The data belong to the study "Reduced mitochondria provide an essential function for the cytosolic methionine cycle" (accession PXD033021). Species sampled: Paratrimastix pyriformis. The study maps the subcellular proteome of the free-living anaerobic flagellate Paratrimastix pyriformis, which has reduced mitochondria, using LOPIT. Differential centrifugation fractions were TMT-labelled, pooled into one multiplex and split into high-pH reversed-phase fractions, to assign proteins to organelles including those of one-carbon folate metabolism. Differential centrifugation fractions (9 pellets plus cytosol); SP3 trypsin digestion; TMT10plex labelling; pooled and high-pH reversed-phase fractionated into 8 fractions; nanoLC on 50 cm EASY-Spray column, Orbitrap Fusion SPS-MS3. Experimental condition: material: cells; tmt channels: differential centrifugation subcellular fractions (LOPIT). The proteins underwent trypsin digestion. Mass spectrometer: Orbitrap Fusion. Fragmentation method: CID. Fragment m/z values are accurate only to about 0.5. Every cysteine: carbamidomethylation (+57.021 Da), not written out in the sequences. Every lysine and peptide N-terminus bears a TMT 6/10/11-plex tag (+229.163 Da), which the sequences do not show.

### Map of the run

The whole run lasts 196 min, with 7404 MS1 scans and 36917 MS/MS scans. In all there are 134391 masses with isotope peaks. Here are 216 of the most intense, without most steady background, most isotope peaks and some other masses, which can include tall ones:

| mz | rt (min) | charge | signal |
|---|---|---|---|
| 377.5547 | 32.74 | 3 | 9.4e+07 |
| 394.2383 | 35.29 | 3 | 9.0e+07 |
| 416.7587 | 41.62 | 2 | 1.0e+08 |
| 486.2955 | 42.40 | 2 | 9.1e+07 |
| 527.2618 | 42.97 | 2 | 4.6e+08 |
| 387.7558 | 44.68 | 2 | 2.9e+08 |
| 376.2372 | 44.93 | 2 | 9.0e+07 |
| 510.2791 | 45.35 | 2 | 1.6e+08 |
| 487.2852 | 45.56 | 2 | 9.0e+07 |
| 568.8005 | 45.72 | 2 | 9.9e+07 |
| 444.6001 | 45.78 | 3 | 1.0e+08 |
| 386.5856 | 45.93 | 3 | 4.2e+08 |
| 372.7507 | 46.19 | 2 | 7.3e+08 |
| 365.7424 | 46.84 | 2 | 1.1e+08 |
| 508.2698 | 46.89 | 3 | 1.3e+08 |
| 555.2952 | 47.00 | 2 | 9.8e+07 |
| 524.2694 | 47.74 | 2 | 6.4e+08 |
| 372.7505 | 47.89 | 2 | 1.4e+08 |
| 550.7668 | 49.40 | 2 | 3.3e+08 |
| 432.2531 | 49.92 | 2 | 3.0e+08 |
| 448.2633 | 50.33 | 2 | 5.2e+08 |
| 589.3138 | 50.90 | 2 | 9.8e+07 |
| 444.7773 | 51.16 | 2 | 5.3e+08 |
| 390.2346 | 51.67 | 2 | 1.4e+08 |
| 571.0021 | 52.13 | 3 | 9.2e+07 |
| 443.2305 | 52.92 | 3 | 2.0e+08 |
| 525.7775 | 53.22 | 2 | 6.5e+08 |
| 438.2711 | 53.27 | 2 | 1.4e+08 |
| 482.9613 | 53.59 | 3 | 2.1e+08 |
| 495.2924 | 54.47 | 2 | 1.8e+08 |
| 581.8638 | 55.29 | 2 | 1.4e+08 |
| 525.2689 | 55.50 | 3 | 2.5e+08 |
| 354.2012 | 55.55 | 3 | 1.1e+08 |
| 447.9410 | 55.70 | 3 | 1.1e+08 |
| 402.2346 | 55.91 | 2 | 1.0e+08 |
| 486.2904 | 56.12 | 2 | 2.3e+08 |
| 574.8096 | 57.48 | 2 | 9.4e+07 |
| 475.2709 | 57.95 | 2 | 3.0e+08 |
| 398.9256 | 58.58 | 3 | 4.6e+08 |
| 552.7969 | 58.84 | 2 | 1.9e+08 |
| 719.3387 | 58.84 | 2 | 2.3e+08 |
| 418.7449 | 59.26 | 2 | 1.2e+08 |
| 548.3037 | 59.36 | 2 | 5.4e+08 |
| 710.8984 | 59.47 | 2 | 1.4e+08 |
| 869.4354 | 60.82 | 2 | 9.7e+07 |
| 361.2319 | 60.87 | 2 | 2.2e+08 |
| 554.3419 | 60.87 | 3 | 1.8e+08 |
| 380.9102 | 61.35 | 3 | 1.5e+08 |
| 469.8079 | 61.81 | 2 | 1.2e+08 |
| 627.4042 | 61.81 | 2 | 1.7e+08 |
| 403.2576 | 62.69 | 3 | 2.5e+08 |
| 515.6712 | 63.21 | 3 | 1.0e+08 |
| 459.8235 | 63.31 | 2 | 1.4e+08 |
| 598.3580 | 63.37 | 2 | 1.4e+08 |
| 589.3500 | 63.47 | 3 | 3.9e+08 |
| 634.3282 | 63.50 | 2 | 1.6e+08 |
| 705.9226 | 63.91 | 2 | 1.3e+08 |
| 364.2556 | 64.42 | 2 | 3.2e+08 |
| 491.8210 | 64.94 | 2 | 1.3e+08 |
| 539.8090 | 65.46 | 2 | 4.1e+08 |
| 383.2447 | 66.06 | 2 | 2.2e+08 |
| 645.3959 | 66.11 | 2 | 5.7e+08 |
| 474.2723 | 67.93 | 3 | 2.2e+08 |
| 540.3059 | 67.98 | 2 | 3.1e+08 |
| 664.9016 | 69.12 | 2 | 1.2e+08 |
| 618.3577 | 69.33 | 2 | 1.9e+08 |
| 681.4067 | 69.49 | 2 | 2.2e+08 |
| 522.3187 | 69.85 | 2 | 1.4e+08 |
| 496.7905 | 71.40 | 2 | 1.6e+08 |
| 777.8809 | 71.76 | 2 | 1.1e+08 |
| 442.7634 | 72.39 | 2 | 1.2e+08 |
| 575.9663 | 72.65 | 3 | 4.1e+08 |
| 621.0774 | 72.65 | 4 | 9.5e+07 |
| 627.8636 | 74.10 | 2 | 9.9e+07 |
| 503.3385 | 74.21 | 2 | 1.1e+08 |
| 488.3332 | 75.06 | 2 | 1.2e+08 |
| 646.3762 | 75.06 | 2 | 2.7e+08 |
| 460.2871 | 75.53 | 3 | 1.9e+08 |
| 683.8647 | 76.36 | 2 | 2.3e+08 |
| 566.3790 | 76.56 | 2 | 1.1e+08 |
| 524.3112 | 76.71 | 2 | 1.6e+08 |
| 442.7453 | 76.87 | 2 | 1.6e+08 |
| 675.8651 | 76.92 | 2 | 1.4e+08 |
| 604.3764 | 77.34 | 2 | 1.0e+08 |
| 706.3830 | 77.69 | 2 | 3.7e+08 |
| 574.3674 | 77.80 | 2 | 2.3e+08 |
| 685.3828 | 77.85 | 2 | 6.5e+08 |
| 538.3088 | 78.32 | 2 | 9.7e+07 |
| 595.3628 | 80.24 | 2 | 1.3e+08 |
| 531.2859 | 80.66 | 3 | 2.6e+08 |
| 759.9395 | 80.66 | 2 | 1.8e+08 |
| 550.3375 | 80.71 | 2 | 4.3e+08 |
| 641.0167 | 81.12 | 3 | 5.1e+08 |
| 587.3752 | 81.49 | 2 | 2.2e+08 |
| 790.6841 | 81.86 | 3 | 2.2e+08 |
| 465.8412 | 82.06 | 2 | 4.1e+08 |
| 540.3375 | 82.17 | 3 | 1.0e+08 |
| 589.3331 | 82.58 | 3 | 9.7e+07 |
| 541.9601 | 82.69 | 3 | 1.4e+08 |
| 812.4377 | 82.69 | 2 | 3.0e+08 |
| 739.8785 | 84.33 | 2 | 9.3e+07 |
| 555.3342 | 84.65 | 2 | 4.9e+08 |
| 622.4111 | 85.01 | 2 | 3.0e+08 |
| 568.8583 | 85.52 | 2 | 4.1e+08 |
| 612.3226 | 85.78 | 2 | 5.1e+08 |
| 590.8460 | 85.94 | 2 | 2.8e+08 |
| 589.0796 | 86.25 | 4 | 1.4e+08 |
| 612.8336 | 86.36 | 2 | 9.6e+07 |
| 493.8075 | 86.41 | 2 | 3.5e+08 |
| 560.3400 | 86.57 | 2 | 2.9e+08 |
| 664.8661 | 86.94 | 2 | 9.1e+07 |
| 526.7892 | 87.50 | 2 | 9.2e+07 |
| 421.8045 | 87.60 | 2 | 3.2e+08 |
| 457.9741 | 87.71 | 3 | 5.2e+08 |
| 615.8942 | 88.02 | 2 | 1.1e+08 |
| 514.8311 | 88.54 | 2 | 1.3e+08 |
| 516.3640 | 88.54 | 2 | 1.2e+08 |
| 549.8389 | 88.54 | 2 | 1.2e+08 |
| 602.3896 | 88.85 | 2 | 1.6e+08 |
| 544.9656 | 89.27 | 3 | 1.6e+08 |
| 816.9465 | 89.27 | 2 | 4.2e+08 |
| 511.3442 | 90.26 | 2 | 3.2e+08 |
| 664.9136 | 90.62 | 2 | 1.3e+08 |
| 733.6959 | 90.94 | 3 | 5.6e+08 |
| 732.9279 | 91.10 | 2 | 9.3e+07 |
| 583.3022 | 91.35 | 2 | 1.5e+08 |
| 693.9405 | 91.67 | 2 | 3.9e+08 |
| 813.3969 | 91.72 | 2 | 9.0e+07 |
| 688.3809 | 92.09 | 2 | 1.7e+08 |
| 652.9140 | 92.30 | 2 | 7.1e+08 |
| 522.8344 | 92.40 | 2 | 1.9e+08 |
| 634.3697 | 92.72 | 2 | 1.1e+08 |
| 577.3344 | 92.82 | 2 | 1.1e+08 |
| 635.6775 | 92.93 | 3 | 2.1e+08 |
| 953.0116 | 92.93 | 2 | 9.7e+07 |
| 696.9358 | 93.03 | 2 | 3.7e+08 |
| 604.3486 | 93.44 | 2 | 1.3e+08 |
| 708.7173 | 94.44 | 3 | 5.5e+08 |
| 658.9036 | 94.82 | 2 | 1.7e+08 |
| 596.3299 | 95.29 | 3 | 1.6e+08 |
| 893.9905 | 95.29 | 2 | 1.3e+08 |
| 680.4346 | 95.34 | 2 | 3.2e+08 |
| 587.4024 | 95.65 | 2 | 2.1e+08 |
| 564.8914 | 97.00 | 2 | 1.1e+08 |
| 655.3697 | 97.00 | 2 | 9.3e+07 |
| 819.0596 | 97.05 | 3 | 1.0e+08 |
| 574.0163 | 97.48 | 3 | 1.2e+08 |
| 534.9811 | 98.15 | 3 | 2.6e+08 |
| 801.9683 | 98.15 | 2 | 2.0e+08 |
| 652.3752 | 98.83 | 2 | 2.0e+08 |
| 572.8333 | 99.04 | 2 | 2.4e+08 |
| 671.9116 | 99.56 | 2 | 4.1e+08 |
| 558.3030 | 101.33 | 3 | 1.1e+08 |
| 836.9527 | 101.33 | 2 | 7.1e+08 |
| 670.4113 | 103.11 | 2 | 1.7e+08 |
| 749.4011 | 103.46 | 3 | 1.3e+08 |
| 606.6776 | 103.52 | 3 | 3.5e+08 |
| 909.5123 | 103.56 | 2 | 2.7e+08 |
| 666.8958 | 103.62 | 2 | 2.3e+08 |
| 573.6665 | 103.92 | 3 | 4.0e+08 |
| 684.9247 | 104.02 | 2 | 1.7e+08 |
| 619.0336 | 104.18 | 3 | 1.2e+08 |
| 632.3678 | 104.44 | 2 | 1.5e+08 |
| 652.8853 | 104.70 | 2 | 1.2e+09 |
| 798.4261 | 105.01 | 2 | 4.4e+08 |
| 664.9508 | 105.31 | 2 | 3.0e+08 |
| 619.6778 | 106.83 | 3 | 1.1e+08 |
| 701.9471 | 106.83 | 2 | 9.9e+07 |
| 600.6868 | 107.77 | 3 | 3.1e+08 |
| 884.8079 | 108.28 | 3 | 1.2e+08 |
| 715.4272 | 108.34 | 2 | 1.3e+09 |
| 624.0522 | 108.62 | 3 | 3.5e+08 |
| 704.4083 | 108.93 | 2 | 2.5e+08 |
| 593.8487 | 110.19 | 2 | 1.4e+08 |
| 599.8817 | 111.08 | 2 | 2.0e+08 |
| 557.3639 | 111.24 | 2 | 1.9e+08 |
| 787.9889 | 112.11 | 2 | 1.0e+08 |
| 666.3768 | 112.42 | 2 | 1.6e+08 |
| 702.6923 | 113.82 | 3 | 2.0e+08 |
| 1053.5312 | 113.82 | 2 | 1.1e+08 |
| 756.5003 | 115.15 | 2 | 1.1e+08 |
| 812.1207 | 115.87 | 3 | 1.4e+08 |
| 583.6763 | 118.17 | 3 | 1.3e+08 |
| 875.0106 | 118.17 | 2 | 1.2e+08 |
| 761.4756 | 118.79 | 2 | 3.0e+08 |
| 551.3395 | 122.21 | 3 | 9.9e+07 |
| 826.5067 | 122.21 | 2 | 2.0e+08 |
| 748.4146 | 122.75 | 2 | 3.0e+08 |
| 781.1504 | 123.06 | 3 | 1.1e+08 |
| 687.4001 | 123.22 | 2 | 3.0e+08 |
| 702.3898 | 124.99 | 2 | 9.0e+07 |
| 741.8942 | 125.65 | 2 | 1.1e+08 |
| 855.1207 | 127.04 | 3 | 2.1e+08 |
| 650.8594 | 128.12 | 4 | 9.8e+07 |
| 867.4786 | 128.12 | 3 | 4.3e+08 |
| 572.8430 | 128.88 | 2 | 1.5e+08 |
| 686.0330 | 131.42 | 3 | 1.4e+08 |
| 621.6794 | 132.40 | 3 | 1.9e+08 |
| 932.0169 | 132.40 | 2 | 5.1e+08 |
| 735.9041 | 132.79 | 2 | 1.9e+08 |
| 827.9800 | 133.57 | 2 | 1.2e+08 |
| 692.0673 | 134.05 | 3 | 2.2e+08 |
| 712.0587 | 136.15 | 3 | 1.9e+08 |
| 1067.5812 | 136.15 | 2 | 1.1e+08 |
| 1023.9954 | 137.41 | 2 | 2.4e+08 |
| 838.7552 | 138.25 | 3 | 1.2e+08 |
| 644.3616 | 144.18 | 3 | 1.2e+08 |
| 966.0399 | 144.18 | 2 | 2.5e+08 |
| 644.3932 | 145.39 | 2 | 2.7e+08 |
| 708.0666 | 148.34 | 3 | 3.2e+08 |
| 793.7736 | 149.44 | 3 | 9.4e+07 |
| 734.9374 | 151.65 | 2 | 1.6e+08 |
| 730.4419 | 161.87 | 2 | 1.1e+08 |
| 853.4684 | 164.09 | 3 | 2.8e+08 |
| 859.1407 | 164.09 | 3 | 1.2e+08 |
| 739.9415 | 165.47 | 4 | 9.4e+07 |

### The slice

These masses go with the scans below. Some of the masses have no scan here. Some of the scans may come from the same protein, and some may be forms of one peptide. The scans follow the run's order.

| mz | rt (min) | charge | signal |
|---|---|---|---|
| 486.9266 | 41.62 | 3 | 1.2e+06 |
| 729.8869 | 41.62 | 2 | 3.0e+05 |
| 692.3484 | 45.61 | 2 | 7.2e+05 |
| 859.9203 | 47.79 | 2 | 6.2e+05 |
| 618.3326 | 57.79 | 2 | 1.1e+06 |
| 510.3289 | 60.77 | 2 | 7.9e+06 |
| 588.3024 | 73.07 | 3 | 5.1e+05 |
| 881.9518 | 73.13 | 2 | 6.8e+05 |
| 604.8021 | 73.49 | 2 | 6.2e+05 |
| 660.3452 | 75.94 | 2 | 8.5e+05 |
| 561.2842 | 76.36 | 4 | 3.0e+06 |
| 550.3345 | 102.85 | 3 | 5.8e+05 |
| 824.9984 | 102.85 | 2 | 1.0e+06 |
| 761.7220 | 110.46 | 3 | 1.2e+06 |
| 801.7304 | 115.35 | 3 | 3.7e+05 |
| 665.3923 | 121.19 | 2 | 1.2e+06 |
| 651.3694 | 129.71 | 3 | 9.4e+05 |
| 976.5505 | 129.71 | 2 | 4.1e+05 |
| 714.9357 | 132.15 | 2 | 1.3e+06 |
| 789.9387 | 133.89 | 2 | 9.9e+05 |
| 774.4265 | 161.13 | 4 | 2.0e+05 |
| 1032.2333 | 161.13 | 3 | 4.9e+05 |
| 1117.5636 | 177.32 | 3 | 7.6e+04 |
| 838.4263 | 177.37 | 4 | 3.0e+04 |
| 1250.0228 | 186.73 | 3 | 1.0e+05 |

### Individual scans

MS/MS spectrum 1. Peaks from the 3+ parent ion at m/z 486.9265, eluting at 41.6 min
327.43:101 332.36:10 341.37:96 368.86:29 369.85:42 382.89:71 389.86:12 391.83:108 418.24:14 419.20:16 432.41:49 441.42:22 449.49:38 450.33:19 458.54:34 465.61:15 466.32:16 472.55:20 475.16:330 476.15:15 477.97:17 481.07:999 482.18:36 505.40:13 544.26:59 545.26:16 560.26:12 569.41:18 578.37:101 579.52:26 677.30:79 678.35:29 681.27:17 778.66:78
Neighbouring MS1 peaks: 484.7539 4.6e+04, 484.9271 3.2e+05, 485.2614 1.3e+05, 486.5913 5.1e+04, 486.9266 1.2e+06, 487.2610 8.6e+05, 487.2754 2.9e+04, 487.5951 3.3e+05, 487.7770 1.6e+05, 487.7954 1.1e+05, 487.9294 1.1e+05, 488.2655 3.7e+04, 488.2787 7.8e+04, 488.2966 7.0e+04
Top hit: AQDHTVQQFR [firm]
From: Transcriptional repressor protein-related (PAPYR_7860, A0ABQ8UC19)
Annotated peaks: 341.37 (b4^2); 382.89 (b5-H2O^2); 391.83 (b5^2); 441.42 (b6^2); 458.54 (y7^2); 481.07 (p-H2O^3); 544.26 (b3); 545.26 (b3 13C); 578.37 (y4); 579.52 (y4 13C); 677.30 (y5); 678.35 (y5 13C)

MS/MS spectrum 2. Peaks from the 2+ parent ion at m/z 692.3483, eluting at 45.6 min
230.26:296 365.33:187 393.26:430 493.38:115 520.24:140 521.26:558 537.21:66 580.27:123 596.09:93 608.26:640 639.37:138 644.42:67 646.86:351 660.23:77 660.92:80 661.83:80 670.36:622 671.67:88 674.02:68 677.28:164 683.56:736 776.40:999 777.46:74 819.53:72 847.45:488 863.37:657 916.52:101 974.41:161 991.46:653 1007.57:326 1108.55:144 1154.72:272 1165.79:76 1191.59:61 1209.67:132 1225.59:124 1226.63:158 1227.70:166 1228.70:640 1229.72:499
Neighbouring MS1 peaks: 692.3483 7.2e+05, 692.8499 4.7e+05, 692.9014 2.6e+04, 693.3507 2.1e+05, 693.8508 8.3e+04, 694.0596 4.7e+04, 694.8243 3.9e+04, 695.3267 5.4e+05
Top hit: YQSPAACTTR [firm]
From: Transcriptional repressor protein-related (PAPYR_7860, A0ABQ8UC19)
Annotated peaks: 365.33 (a1); 393.26 (b1); 493.38 (a2); 520.24 (y4-NH3); 521.26 (b2); 537.21 (y4); 580.27 (a3); 608.26 (y5); 677.28 (a4); 683.56 (p-H2O^2); 776.40 (y7); 777.46 (y7 13C); 819.53 (a6); 847.45 (b6); 863.37 (y8); 974.41 (y9-NH3); 991.46 (y9); 1007.57 (b7); 1108.55 (b8); 1191.59 (b9-H2O); 1209.67 (b9)

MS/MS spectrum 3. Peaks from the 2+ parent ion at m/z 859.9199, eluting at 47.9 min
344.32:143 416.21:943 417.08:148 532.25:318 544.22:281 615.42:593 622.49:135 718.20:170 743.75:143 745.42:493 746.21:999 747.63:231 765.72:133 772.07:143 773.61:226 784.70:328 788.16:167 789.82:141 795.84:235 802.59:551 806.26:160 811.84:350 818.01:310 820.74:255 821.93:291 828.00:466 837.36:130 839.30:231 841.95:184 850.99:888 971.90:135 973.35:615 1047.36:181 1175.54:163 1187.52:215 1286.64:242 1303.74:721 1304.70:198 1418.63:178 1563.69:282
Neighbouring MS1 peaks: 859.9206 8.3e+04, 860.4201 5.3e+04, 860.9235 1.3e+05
Top hit: ADQAMPQSQ[Deamidated]TQQR [tentative] or ADQAMPQ[Deamidated]SQTQQR [speculative]
From: Ribosome biogenesis protein NSA1 (PAPYR_8257, A0ABQ8UCK6)
Annotated peaks for the first candidate: 416.21 (b2); 417.08 (b2 13C); 532.25 (y4); 544.22 (b3); 615.42 (b4); 718.20 (a5); 746.21 (b5); 850.99 (p-H2O^2); 973.35 (y8); 1175.54 (y10); 1187.52 (b9); 1286.64 (y11-NH3); 1303.74 (y11); 1304.70 (y11 13C); 1418.63 (y12)

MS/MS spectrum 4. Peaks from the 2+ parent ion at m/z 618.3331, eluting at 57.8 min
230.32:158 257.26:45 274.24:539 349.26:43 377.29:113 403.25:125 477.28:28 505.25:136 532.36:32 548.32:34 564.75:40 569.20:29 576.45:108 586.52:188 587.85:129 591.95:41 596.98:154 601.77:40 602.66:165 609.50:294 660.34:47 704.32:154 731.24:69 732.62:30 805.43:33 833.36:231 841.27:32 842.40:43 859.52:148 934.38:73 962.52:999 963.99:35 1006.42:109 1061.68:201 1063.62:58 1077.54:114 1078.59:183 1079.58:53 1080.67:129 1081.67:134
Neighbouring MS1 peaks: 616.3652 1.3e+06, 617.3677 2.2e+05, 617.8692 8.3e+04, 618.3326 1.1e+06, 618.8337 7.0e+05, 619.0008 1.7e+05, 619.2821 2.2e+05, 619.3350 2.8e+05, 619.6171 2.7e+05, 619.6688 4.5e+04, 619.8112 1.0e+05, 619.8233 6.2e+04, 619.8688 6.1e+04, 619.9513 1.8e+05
Top hit: FQAQEEVR [firm]
From: Vacuolar protein sorting-associated protein 13C (PAPYR_3398, A0ABQ8UUH1)
Annotated peaks: 257.26 (y2-NH3); 274.24 (y2); 349.26 (a1); 377.29 (b1); 403.25 (y3); 477.28 (a2); 505.25 (b2); 532.36 (y4); 548.32 (a3); 576.45 (b3); 609.50 (p-H2O^2); 660.34 (y5); 704.32 (b4); 731.24 (y6); 805.43 (a5); 833.36 (b5); 842.40 (y7-NH3); 859.52 (y7); 962.52 (b6); 1061.68 (b7)

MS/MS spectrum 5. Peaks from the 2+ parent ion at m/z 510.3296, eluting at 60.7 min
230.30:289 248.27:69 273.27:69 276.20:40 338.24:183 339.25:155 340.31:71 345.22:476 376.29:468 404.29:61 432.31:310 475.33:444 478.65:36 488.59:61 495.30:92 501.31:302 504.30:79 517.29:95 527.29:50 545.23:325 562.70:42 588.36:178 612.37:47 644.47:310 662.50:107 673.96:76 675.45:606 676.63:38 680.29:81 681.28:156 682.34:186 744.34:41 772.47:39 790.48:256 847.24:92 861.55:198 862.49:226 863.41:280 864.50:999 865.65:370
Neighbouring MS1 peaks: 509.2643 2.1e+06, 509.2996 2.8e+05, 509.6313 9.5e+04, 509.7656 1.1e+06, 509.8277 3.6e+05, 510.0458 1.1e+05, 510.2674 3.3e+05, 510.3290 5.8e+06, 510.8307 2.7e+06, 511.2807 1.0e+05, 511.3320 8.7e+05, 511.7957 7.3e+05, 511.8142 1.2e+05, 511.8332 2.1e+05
Top hit: no peptide assigned

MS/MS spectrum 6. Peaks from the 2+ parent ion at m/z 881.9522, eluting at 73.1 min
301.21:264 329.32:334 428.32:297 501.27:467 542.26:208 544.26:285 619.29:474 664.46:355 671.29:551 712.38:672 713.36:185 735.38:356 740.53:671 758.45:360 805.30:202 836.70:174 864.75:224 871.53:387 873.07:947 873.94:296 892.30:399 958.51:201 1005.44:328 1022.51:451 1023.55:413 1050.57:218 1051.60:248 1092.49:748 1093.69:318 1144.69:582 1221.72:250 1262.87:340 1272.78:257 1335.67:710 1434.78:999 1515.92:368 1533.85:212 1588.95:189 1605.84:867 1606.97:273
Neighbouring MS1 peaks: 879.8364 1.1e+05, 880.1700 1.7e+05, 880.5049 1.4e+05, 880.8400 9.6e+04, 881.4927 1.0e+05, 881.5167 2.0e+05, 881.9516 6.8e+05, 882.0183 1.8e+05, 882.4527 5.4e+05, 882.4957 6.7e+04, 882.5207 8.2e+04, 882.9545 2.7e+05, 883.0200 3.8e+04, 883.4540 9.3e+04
Top hit: VVNESLSGEQCVGR [firm]
From: Uncharacterized protein (PAPYR_12632, A0ABQ8U5B9)
Annotated peaks: 301.21 (a1); 329.32 (b1); 428.32 (b2); 542.26 (b3); 619.29 (y5); 671.29 (b4); 740.53 (b5-H2O); 758.45 (b5); 805.30 (y7); 871.53 (b6); 873.07 (p-H2O^2); 892.30 (y8); 958.51 (b7); 1005.44 (y9); 1092.49 (y10); 1093.69 (y10 13C); 1144.69 (b9); 1221.72 (y11); 1272.78 (b10); 1335.67 (y12); 1434.78 (y13); 1588.95 (b13)

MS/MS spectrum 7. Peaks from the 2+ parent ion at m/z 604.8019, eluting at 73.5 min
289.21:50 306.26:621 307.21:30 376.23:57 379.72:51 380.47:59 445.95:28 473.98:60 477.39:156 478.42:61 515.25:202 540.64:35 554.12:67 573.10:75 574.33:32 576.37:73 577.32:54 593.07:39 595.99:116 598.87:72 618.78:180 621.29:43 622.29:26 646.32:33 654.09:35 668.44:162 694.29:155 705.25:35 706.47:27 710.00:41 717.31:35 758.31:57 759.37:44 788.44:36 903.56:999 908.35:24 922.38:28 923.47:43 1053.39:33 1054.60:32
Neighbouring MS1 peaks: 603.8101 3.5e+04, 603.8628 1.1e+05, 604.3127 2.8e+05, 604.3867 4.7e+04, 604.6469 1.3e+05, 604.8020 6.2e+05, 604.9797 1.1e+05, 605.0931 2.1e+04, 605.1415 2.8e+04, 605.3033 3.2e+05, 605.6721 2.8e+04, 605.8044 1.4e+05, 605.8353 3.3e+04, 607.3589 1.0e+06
Top hit: AVDMAADMR [firm]
From: Transcriptional repressor protein-related (PAPYR_7860, A0ABQ8UC19)
Annotated peaks: 289.21 (y2-NH3); 306.26 (y2); 515.25 (b3); 595.99 (p-H2O^2); 646.32 (b4); 694.29 (y6); 717.31 (b5); 788.44 (b6); 903.56 (b7); 908.35 (y8)

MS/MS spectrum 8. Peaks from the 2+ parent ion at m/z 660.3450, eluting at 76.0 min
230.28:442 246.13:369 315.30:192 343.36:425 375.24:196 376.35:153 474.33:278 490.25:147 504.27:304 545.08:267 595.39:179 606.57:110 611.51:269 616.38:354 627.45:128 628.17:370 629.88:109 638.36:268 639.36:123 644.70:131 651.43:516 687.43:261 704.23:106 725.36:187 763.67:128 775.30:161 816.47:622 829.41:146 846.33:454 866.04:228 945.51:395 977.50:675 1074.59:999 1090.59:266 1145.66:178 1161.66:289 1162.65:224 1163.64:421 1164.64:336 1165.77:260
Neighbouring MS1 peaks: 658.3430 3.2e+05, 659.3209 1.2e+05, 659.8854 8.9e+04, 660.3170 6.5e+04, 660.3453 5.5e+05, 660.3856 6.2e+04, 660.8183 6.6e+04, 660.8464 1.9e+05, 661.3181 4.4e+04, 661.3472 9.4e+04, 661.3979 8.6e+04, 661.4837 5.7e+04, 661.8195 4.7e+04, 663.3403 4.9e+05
Top hit: LMAAAEEEAR [firm]
From: Choline-binding surface protein A (PAPYR_7693, A0ABQ8UF18)
Annotated peaks: 246.13 (y2); 315.30 (a1); 343.36 (b1); 375.24 (y3); 474.33 (b2); 504.27 (y4); 616.38 (b4); 651.43 (p-H2O^2); 687.43 (b5); 704.23 (y6); 775.30 (y7); 816.47 (b6); 829.41 (y8-NH3); 846.33 (y8); 945.51 (b7); 977.50 (y9); 1074.59 (b8); 1145.66 (b9)

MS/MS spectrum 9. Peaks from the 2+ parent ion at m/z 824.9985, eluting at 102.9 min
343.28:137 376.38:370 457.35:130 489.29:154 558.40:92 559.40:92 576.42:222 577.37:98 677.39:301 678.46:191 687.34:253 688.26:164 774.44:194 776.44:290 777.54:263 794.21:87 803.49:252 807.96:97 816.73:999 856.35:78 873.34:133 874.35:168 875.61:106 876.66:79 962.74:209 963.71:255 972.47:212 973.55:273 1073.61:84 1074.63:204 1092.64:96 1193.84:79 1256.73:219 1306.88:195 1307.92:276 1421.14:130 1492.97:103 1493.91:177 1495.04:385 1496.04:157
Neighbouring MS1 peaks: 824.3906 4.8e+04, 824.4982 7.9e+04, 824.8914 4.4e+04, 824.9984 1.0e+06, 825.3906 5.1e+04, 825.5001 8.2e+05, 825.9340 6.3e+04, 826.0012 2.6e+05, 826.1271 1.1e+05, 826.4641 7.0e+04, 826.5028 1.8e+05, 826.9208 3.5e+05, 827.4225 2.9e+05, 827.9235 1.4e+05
Top hit: INTESVVTSIK [firm]
From: Transcriptional repressor protein-related (PAPYR_7860, A0ABQ8UC19)
Annotated peaks: 343.28 (b1); 376.38 (y1); 457.35 (b2); 489.29 (y2); 558.40 (b3); 576.42 (y3); 577.37 (y3 13C); 677.39 (y4); 687.34 (b4); 774.44 (b5); 776.44 (y5); 856.35 (b6-NH3); 873.34 (b6); 875.61 (y6); 962.74 (y7); 972.47 (b7); 1073.61 (b8); 1074.63 (y8-NH3); 1256.73 (b10-NH3); 1306.88 (y10)

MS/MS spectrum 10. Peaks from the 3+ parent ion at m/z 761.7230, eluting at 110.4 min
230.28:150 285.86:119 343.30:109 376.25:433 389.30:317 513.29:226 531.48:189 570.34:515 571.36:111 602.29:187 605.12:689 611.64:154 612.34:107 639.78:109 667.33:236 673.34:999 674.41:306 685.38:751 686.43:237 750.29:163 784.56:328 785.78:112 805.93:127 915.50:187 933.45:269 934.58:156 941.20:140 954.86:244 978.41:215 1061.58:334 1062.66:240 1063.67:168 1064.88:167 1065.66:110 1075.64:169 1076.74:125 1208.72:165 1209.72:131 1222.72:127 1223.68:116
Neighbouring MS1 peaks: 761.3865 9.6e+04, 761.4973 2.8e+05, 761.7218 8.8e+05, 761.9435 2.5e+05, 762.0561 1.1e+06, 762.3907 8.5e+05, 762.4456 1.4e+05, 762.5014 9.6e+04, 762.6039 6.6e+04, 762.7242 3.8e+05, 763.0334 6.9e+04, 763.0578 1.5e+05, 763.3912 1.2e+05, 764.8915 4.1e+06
Top hit: VLCAPYQFCMVDGHK [firm]
From: DNA topoisomerase 1 (PAPYR_13459, A0ABQ8U2E5)
Annotated peaks: 285.86 (y3^2); 343.30 (y4^2); 376.25 (y1); 513.29 (y2); 531.48 (b7^2); 570.34 (y3); 571.36 (y3 13C); 602.29 (b3); 605.12 (b8^2); 611.64 (y8^2); 673.34 (b4); 674.41 (b4 13C); 685.38 (y4); 686.43 (y4 13C); 750.29 (b10^2); 784.56 (y5); 805.93 (y11^2); 915.50 (y6); 933.45 (b6); 934.58 (b6 13C); 954.86 (b14^2); 978.41 (y14^2); 1061.58 (b7); 1062.66 (b7 13C); 1075.64 (y7); 1076.74 (y7 13C); 1208.72 (b8); 1209.72 (b8 13C); 1222.72 (y8); 1223.68 (y8 13C)

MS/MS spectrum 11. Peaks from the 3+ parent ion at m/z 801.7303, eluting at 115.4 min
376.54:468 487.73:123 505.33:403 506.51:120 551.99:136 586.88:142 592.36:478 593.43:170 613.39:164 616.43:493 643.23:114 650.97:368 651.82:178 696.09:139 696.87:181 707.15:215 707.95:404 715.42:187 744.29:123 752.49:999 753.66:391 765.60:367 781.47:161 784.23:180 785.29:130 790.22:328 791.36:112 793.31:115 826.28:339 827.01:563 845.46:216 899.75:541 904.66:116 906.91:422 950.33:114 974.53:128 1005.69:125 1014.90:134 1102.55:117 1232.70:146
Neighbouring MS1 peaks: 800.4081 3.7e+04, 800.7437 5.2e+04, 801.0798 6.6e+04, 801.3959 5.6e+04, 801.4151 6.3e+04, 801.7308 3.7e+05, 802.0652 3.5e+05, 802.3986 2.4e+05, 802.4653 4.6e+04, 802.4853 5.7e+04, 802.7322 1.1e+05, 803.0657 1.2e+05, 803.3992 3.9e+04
Top hit: LQAATMEQECLFCSEK [firm]
From: Zinc finger protein (PAPYR_2714, A0ABQ8UU35)
Annotated peaks: 487.73 (b7^2); 505.33 (y2); 506.51 (y2 13C); 551.99 (b8^2); 586.88 (y7^2); 592.36 (y3); 593.43 (y3 13C); 613.39 (b4); 616.43 (b9^2); 715.42 (y9^2); 752.49 (y4); 753.66 (y4 13C); 826.28 (b12^2); 845.46 (b6 or y11^2); 906.91 (b13^2); 950.33 (b14^2); 974.53 (b7); 1005.69 (b15-H2O^2); 1014.90 (b15^2); 1102.55 (b8)

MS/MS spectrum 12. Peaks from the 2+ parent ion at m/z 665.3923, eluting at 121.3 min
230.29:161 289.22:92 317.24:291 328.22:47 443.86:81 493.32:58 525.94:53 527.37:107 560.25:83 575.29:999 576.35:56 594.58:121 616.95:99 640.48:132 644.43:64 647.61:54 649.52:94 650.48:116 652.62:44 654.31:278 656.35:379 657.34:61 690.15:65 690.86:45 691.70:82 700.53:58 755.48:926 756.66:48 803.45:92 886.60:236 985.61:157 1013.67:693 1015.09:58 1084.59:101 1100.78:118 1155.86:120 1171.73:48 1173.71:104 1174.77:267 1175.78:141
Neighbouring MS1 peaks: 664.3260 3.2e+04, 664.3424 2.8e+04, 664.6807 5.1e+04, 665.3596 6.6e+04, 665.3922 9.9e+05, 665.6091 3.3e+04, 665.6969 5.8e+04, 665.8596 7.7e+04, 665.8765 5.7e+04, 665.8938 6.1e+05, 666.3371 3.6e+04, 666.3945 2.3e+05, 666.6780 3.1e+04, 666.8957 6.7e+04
Top hit: SPLLDMVVAR [firm]
From: Transcriptional repressor protein-related (PAPYR_7860, A0ABQ8UC19)
Annotated peaks: 289.22 (a1); 317.24 (b1); 328.22 (y3-NH3); 527.37 (b3); 575.29 (y5); 576.35 (y5 13C); 640.48 (b4); 656.35 (p-H2O^2); 755.48 (b5); 756.66 (b5 13C); 803.45 (y7); 886.60 (b6); 985.61 (b7); 1013.67 (y9); 1084.59 (b8)

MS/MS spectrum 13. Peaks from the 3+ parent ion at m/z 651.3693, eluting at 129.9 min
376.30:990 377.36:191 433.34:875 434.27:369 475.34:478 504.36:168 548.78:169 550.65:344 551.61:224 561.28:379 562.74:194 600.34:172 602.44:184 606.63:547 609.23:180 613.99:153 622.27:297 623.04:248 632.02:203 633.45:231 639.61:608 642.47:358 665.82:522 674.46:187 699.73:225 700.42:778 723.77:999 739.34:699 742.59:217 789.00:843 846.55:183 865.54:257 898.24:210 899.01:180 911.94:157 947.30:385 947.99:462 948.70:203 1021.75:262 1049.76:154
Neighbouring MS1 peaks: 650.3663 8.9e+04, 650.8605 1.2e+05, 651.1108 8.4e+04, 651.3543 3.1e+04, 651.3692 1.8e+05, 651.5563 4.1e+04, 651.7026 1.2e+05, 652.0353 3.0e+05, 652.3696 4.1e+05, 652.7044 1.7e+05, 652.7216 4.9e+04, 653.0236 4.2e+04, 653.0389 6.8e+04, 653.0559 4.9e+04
Top hit: LINCATEADLFVK [good]
From: Transcriptional repressor protein-related (PAPYR_7860, A0ABQ8UC19)
Annotated peaks: 376.30 (y1); 377.36 (y1 13C); 475.34 (y2); 600.34 (b9-H2O^2); 609.23 (b9^2); 622.27 (y3); 665.82 (b10^2); 739.34 (b11^2); 789.00 (b12^2)

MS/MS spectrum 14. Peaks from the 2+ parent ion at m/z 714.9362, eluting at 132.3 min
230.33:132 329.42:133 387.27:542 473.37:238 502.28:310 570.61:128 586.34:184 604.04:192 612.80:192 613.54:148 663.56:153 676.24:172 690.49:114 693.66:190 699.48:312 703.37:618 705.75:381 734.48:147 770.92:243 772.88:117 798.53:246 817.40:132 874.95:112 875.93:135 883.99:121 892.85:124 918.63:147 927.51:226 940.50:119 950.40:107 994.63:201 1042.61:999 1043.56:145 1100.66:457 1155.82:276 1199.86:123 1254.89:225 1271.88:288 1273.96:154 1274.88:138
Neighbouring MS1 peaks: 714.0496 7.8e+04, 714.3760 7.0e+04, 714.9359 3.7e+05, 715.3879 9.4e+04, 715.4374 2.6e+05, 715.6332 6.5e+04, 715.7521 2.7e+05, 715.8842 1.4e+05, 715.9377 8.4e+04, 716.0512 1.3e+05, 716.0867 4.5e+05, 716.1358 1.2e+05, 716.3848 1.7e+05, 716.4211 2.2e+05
Top hit: VGSLLVEDLVR [firm]
From: Vacuolar protein sorting-associated protein 13C (PAPYR_3398, A0ABQ8UUH1)
Annotated peaks: 387.27 (y3); 473.37 (b3); 502.28 (y4); 586.34 (b4); 699.48 (b5); 705.75 (p-H2O^2); 798.53 (b6); 927.51 (b7); 1042.61 (b8); 1100.66 (y10); 1155.82 (b9); 1254.89 (b10)

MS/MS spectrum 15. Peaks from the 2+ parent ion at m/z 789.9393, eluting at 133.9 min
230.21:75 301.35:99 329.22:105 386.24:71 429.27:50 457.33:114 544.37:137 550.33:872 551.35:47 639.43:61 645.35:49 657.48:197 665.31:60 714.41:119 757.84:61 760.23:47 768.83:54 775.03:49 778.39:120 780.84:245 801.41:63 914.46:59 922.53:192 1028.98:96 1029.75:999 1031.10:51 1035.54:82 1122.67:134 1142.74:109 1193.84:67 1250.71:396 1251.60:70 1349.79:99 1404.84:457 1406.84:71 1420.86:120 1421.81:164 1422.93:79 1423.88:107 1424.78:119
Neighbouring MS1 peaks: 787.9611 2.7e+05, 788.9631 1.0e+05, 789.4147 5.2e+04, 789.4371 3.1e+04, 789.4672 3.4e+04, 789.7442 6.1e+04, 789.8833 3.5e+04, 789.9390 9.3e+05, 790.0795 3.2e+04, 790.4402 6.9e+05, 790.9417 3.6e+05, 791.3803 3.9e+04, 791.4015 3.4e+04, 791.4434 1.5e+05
Top hit: VGASLGSLDLFDR [firm]
From: Vacuolar protein sorting-associated protein 13C (PAPYR_3398, A0ABQ8UUH1)
Annotated peaks: 301.35 (a1); 329.22 (b1); 386.24 (b2); 429.27 (a3); 457.33 (b3); 544.37 (b4); 550.33 (y4); 551.35 (y4 13C); 639.43 (b5-H2O); 657.48 (b5); 665.31 (y5); 714.41 (b6); 778.39 (y6); 780.84 (p-H2O^2); 801.41 (b7); 914.46 (b8); 922.53 (y8); 1029.75 (b9); 1035.54 (y9); 1122.67 (y10); 1142.74 (b10); 1193.84 (y11); 1250.71 (y12); 1251.60 (y12 13C); 1404.84 (b12)

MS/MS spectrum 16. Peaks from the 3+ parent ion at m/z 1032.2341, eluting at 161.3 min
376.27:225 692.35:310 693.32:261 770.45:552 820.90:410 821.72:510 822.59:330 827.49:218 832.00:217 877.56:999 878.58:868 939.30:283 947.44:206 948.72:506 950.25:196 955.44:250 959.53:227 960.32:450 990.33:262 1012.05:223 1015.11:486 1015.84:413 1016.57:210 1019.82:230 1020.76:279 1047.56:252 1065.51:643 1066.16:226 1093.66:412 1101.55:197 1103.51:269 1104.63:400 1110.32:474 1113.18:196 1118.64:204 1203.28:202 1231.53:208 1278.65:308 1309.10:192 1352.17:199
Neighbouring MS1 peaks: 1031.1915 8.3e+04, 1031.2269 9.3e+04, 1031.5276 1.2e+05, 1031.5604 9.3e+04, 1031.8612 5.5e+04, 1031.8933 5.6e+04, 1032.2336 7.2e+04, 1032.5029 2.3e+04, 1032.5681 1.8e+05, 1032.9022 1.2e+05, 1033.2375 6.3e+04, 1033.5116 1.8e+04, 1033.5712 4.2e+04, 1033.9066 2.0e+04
Top hit: LFVDGTQLPEGLAALYGTAAGQGATSK [good]
From: Pre-rRNA-processing protein RIX1 N-terminal domain-containing protein (PAPYR_251, A0ABQ8UVU8)
Annotated peaks: 376.27 (y1); 692.35 (y5); 821.72 (b14^2); 877.56 (y7); 939.30 (y18-H2O^2); 948.72 (y8); 959.53 (b16^2); 1019.82 (y9); 1103.51 (b8 or y10-NH3)

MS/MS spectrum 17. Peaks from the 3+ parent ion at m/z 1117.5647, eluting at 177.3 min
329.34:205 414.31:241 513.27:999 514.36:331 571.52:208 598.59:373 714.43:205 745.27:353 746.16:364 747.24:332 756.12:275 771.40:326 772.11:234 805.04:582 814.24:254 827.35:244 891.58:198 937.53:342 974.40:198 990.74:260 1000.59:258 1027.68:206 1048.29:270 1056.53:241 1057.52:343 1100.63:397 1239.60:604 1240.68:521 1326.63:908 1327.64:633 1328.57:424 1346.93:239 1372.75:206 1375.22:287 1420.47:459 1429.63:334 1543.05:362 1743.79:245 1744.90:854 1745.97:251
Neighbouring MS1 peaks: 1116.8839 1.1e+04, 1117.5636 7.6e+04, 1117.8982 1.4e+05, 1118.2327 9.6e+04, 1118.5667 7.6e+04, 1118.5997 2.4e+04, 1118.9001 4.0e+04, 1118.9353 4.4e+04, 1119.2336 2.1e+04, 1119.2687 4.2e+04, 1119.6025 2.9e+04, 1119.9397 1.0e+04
Top hit: LAAIFPDWDLGLSDPALSPDEAADGAPSPGR [good]
From: Vacuolar protein sorting-associated protein 13C (PAPYR_3398, A0ABQ8UUH1)
Annotated peaks: 329.34 (y3); 414.31 (b2); 513.27 (y5); 514.36 (y5 13C); 598.59 (b4); 745.27 (b5); 756.12 (y16^2); 827.35 (y9); 990.74 (y21^2); 1027.68 (y11); 1056.53 (b18^2); 1239.60 (y13); 1240.68 (y13 13C); 1326.63 (y14); 1327.64 (y14 13C); 1346.93 (b24-H2O^2); 1375.22 (b25-H2O^2); 1743.79 (b14)

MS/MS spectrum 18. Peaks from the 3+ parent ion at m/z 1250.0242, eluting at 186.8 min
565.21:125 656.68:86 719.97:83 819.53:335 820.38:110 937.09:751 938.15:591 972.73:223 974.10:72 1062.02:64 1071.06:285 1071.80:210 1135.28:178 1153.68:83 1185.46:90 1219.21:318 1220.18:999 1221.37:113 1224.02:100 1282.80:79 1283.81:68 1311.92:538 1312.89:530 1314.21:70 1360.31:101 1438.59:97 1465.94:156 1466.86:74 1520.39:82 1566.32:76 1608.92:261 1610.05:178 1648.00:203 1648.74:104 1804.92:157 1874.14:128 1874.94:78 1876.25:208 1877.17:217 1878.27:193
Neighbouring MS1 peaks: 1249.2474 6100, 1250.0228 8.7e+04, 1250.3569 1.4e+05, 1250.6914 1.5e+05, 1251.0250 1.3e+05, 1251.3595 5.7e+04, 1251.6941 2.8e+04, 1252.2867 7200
Top hit: YEALLPNPLAPAEPVAPGAPLPGPLSLLASGPASDR [tentative]
From: Transcriptional repressor protein-related (PAPYR_7860, A0ABQ8UC19), if the peptide is right
Annotated peaks: 565.21 (a3); 656.68 (b10^2); 819.53 (b5); 820.38 (b5 13C); 937.09 (y20^2); 972.73 (y21^2); 1071.06 (y23^2); 1135.28 (y24^2); 1219.21 (y26^2); 1438.59 (b27^2); 1608.92 (b13); 1610.05 (b13 13C); 1648.00 (y17); 1804.92 (b15); 1876.25 (b16); 1877.17 (b16 13C)

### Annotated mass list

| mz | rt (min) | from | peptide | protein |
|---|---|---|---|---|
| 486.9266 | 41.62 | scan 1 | AQDHTVQQFR | Transcriptional repressor protein-related (A0ABQ8UC19) |
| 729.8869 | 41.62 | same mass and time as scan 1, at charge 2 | AQDHTVQQFR | Transcriptional repressor protein-related (A0ABQ8UC19) |
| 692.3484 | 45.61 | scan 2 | YQSPAACTTR | Transcriptional repressor protein-related (A0ABQ8UC19) |
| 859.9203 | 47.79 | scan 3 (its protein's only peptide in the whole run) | ADQAMPQSQ[Deamidated]TQQR (site uncertain) | Ribosome biogenesis protein NSA1 (A0ABQ8UCK6) (rests on one peptide) |
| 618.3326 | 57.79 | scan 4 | FQAQEEVR | Vacuolar protein sorting-associated protein 13C (A0ABQ8UUH1) |
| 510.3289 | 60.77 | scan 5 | unlabelled | - |
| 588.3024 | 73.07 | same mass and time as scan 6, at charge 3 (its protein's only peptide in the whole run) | VVNESLSGEQCVGR | Uncharacterized protein (A0ABQ8U5B9) (rests on one peptide) |
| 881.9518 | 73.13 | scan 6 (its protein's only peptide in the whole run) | VVNESLSGEQCVGR | Uncharacterized protein (A0ABQ8U5B9) (rests on one peptide) |
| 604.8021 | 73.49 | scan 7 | AVDMAADMR | Transcriptional repressor protein-related (A0ABQ8UC19) |
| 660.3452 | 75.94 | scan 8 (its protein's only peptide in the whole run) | LMAAAEEEAR | Choline-binding surface protein A (A0ABQ8UF18) (rests on one peptide) |
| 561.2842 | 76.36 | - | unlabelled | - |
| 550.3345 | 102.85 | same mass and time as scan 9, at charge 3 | INTESVVTSIK | Transcriptional repressor protein-related (A0ABQ8UC19) |
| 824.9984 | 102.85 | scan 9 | INTESVVTSIK | Transcriptional repressor protein-related (A0ABQ8UC19) |
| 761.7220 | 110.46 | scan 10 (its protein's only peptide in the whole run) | VLCAPYQFCMVDGHK | DNA topoisomerase 1 (A0ABQ8U2E5) (rests on one peptide) |
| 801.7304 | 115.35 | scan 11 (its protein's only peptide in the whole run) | LQAATMEQECLFCSEK | Zinc finger protein (A0ABQ8UU35) (rests on one peptide) |
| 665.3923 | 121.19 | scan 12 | SPLLDMVVAR | Transcriptional repressor protein-related (A0ABQ8UC19) |
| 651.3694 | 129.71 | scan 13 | LINCATEADLFVK | Transcriptional repressor protein-related (A0ABQ8UC19) |
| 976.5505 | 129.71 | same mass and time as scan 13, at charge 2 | LINCATEADLFVK | Transcriptional repressor protein-related (A0ABQ8UC19) |
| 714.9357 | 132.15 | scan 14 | VGSLLVEDLVR | Vacuolar protein sorting-associated protein 13C (A0ABQ8UUH1) |
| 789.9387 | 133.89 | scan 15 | VGASLGSLDLFDR | Vacuolar protein sorting-associated protein 13C (A0ABQ8UUH1) |
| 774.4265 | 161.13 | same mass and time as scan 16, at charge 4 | LFVDGTQLPEGLAALYGTAAGQGATSK | Pre-rRNA-processing protein RIX1 N-terminal domain-containing protein (A0ABQ8UVU8) |
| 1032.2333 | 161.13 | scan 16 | LFVDGTQLPEGLAALYGTAAGQGATSK | Pre-rRNA-processing protein RIX1 N-terminal domain-containing protein (A0ABQ8UVU8) |
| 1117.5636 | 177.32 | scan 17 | LAAIFPDWDLGLSDPALSPDEAADGAPSPGR | Vacuolar protein sorting-associated protein 13C (A0ABQ8UUH1) |
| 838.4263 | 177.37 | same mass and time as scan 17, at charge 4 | LAAIFPDWDLGLSDPALSPDEAADGAPSPGR | Vacuolar protein sorting-associated protein 13C (A0ABQ8UUH1) |
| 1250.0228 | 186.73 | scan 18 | YEALLPNPLAPAEPVAPGAPLPGPLSLLASGPASDR (uncertain) | Transcriptional repressor protein-related (A0ABQ8UC19), if the peptide is right |

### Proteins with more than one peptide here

- Scans 1, 2, 7, 9, 12 and 13: 6 peptides of Transcriptional repressor protein-related (PAPYR_7860, A0ABQ8UC19). These scans cover residues 44-54, 279-291, 643-652, 724-733 and 994-1012 of its 1757 residues. Scan 18 may belong here too.
- Scans 4, 14, 15 and 17: 4 peptides of Vacuolar protein sorting-associated protein 13C (PAPYR_3398, A0ABQ8UUH1). These scans cover residues 528-535, 1309-1319, 1563-1575 and 2136-2166 of its 2314 residues.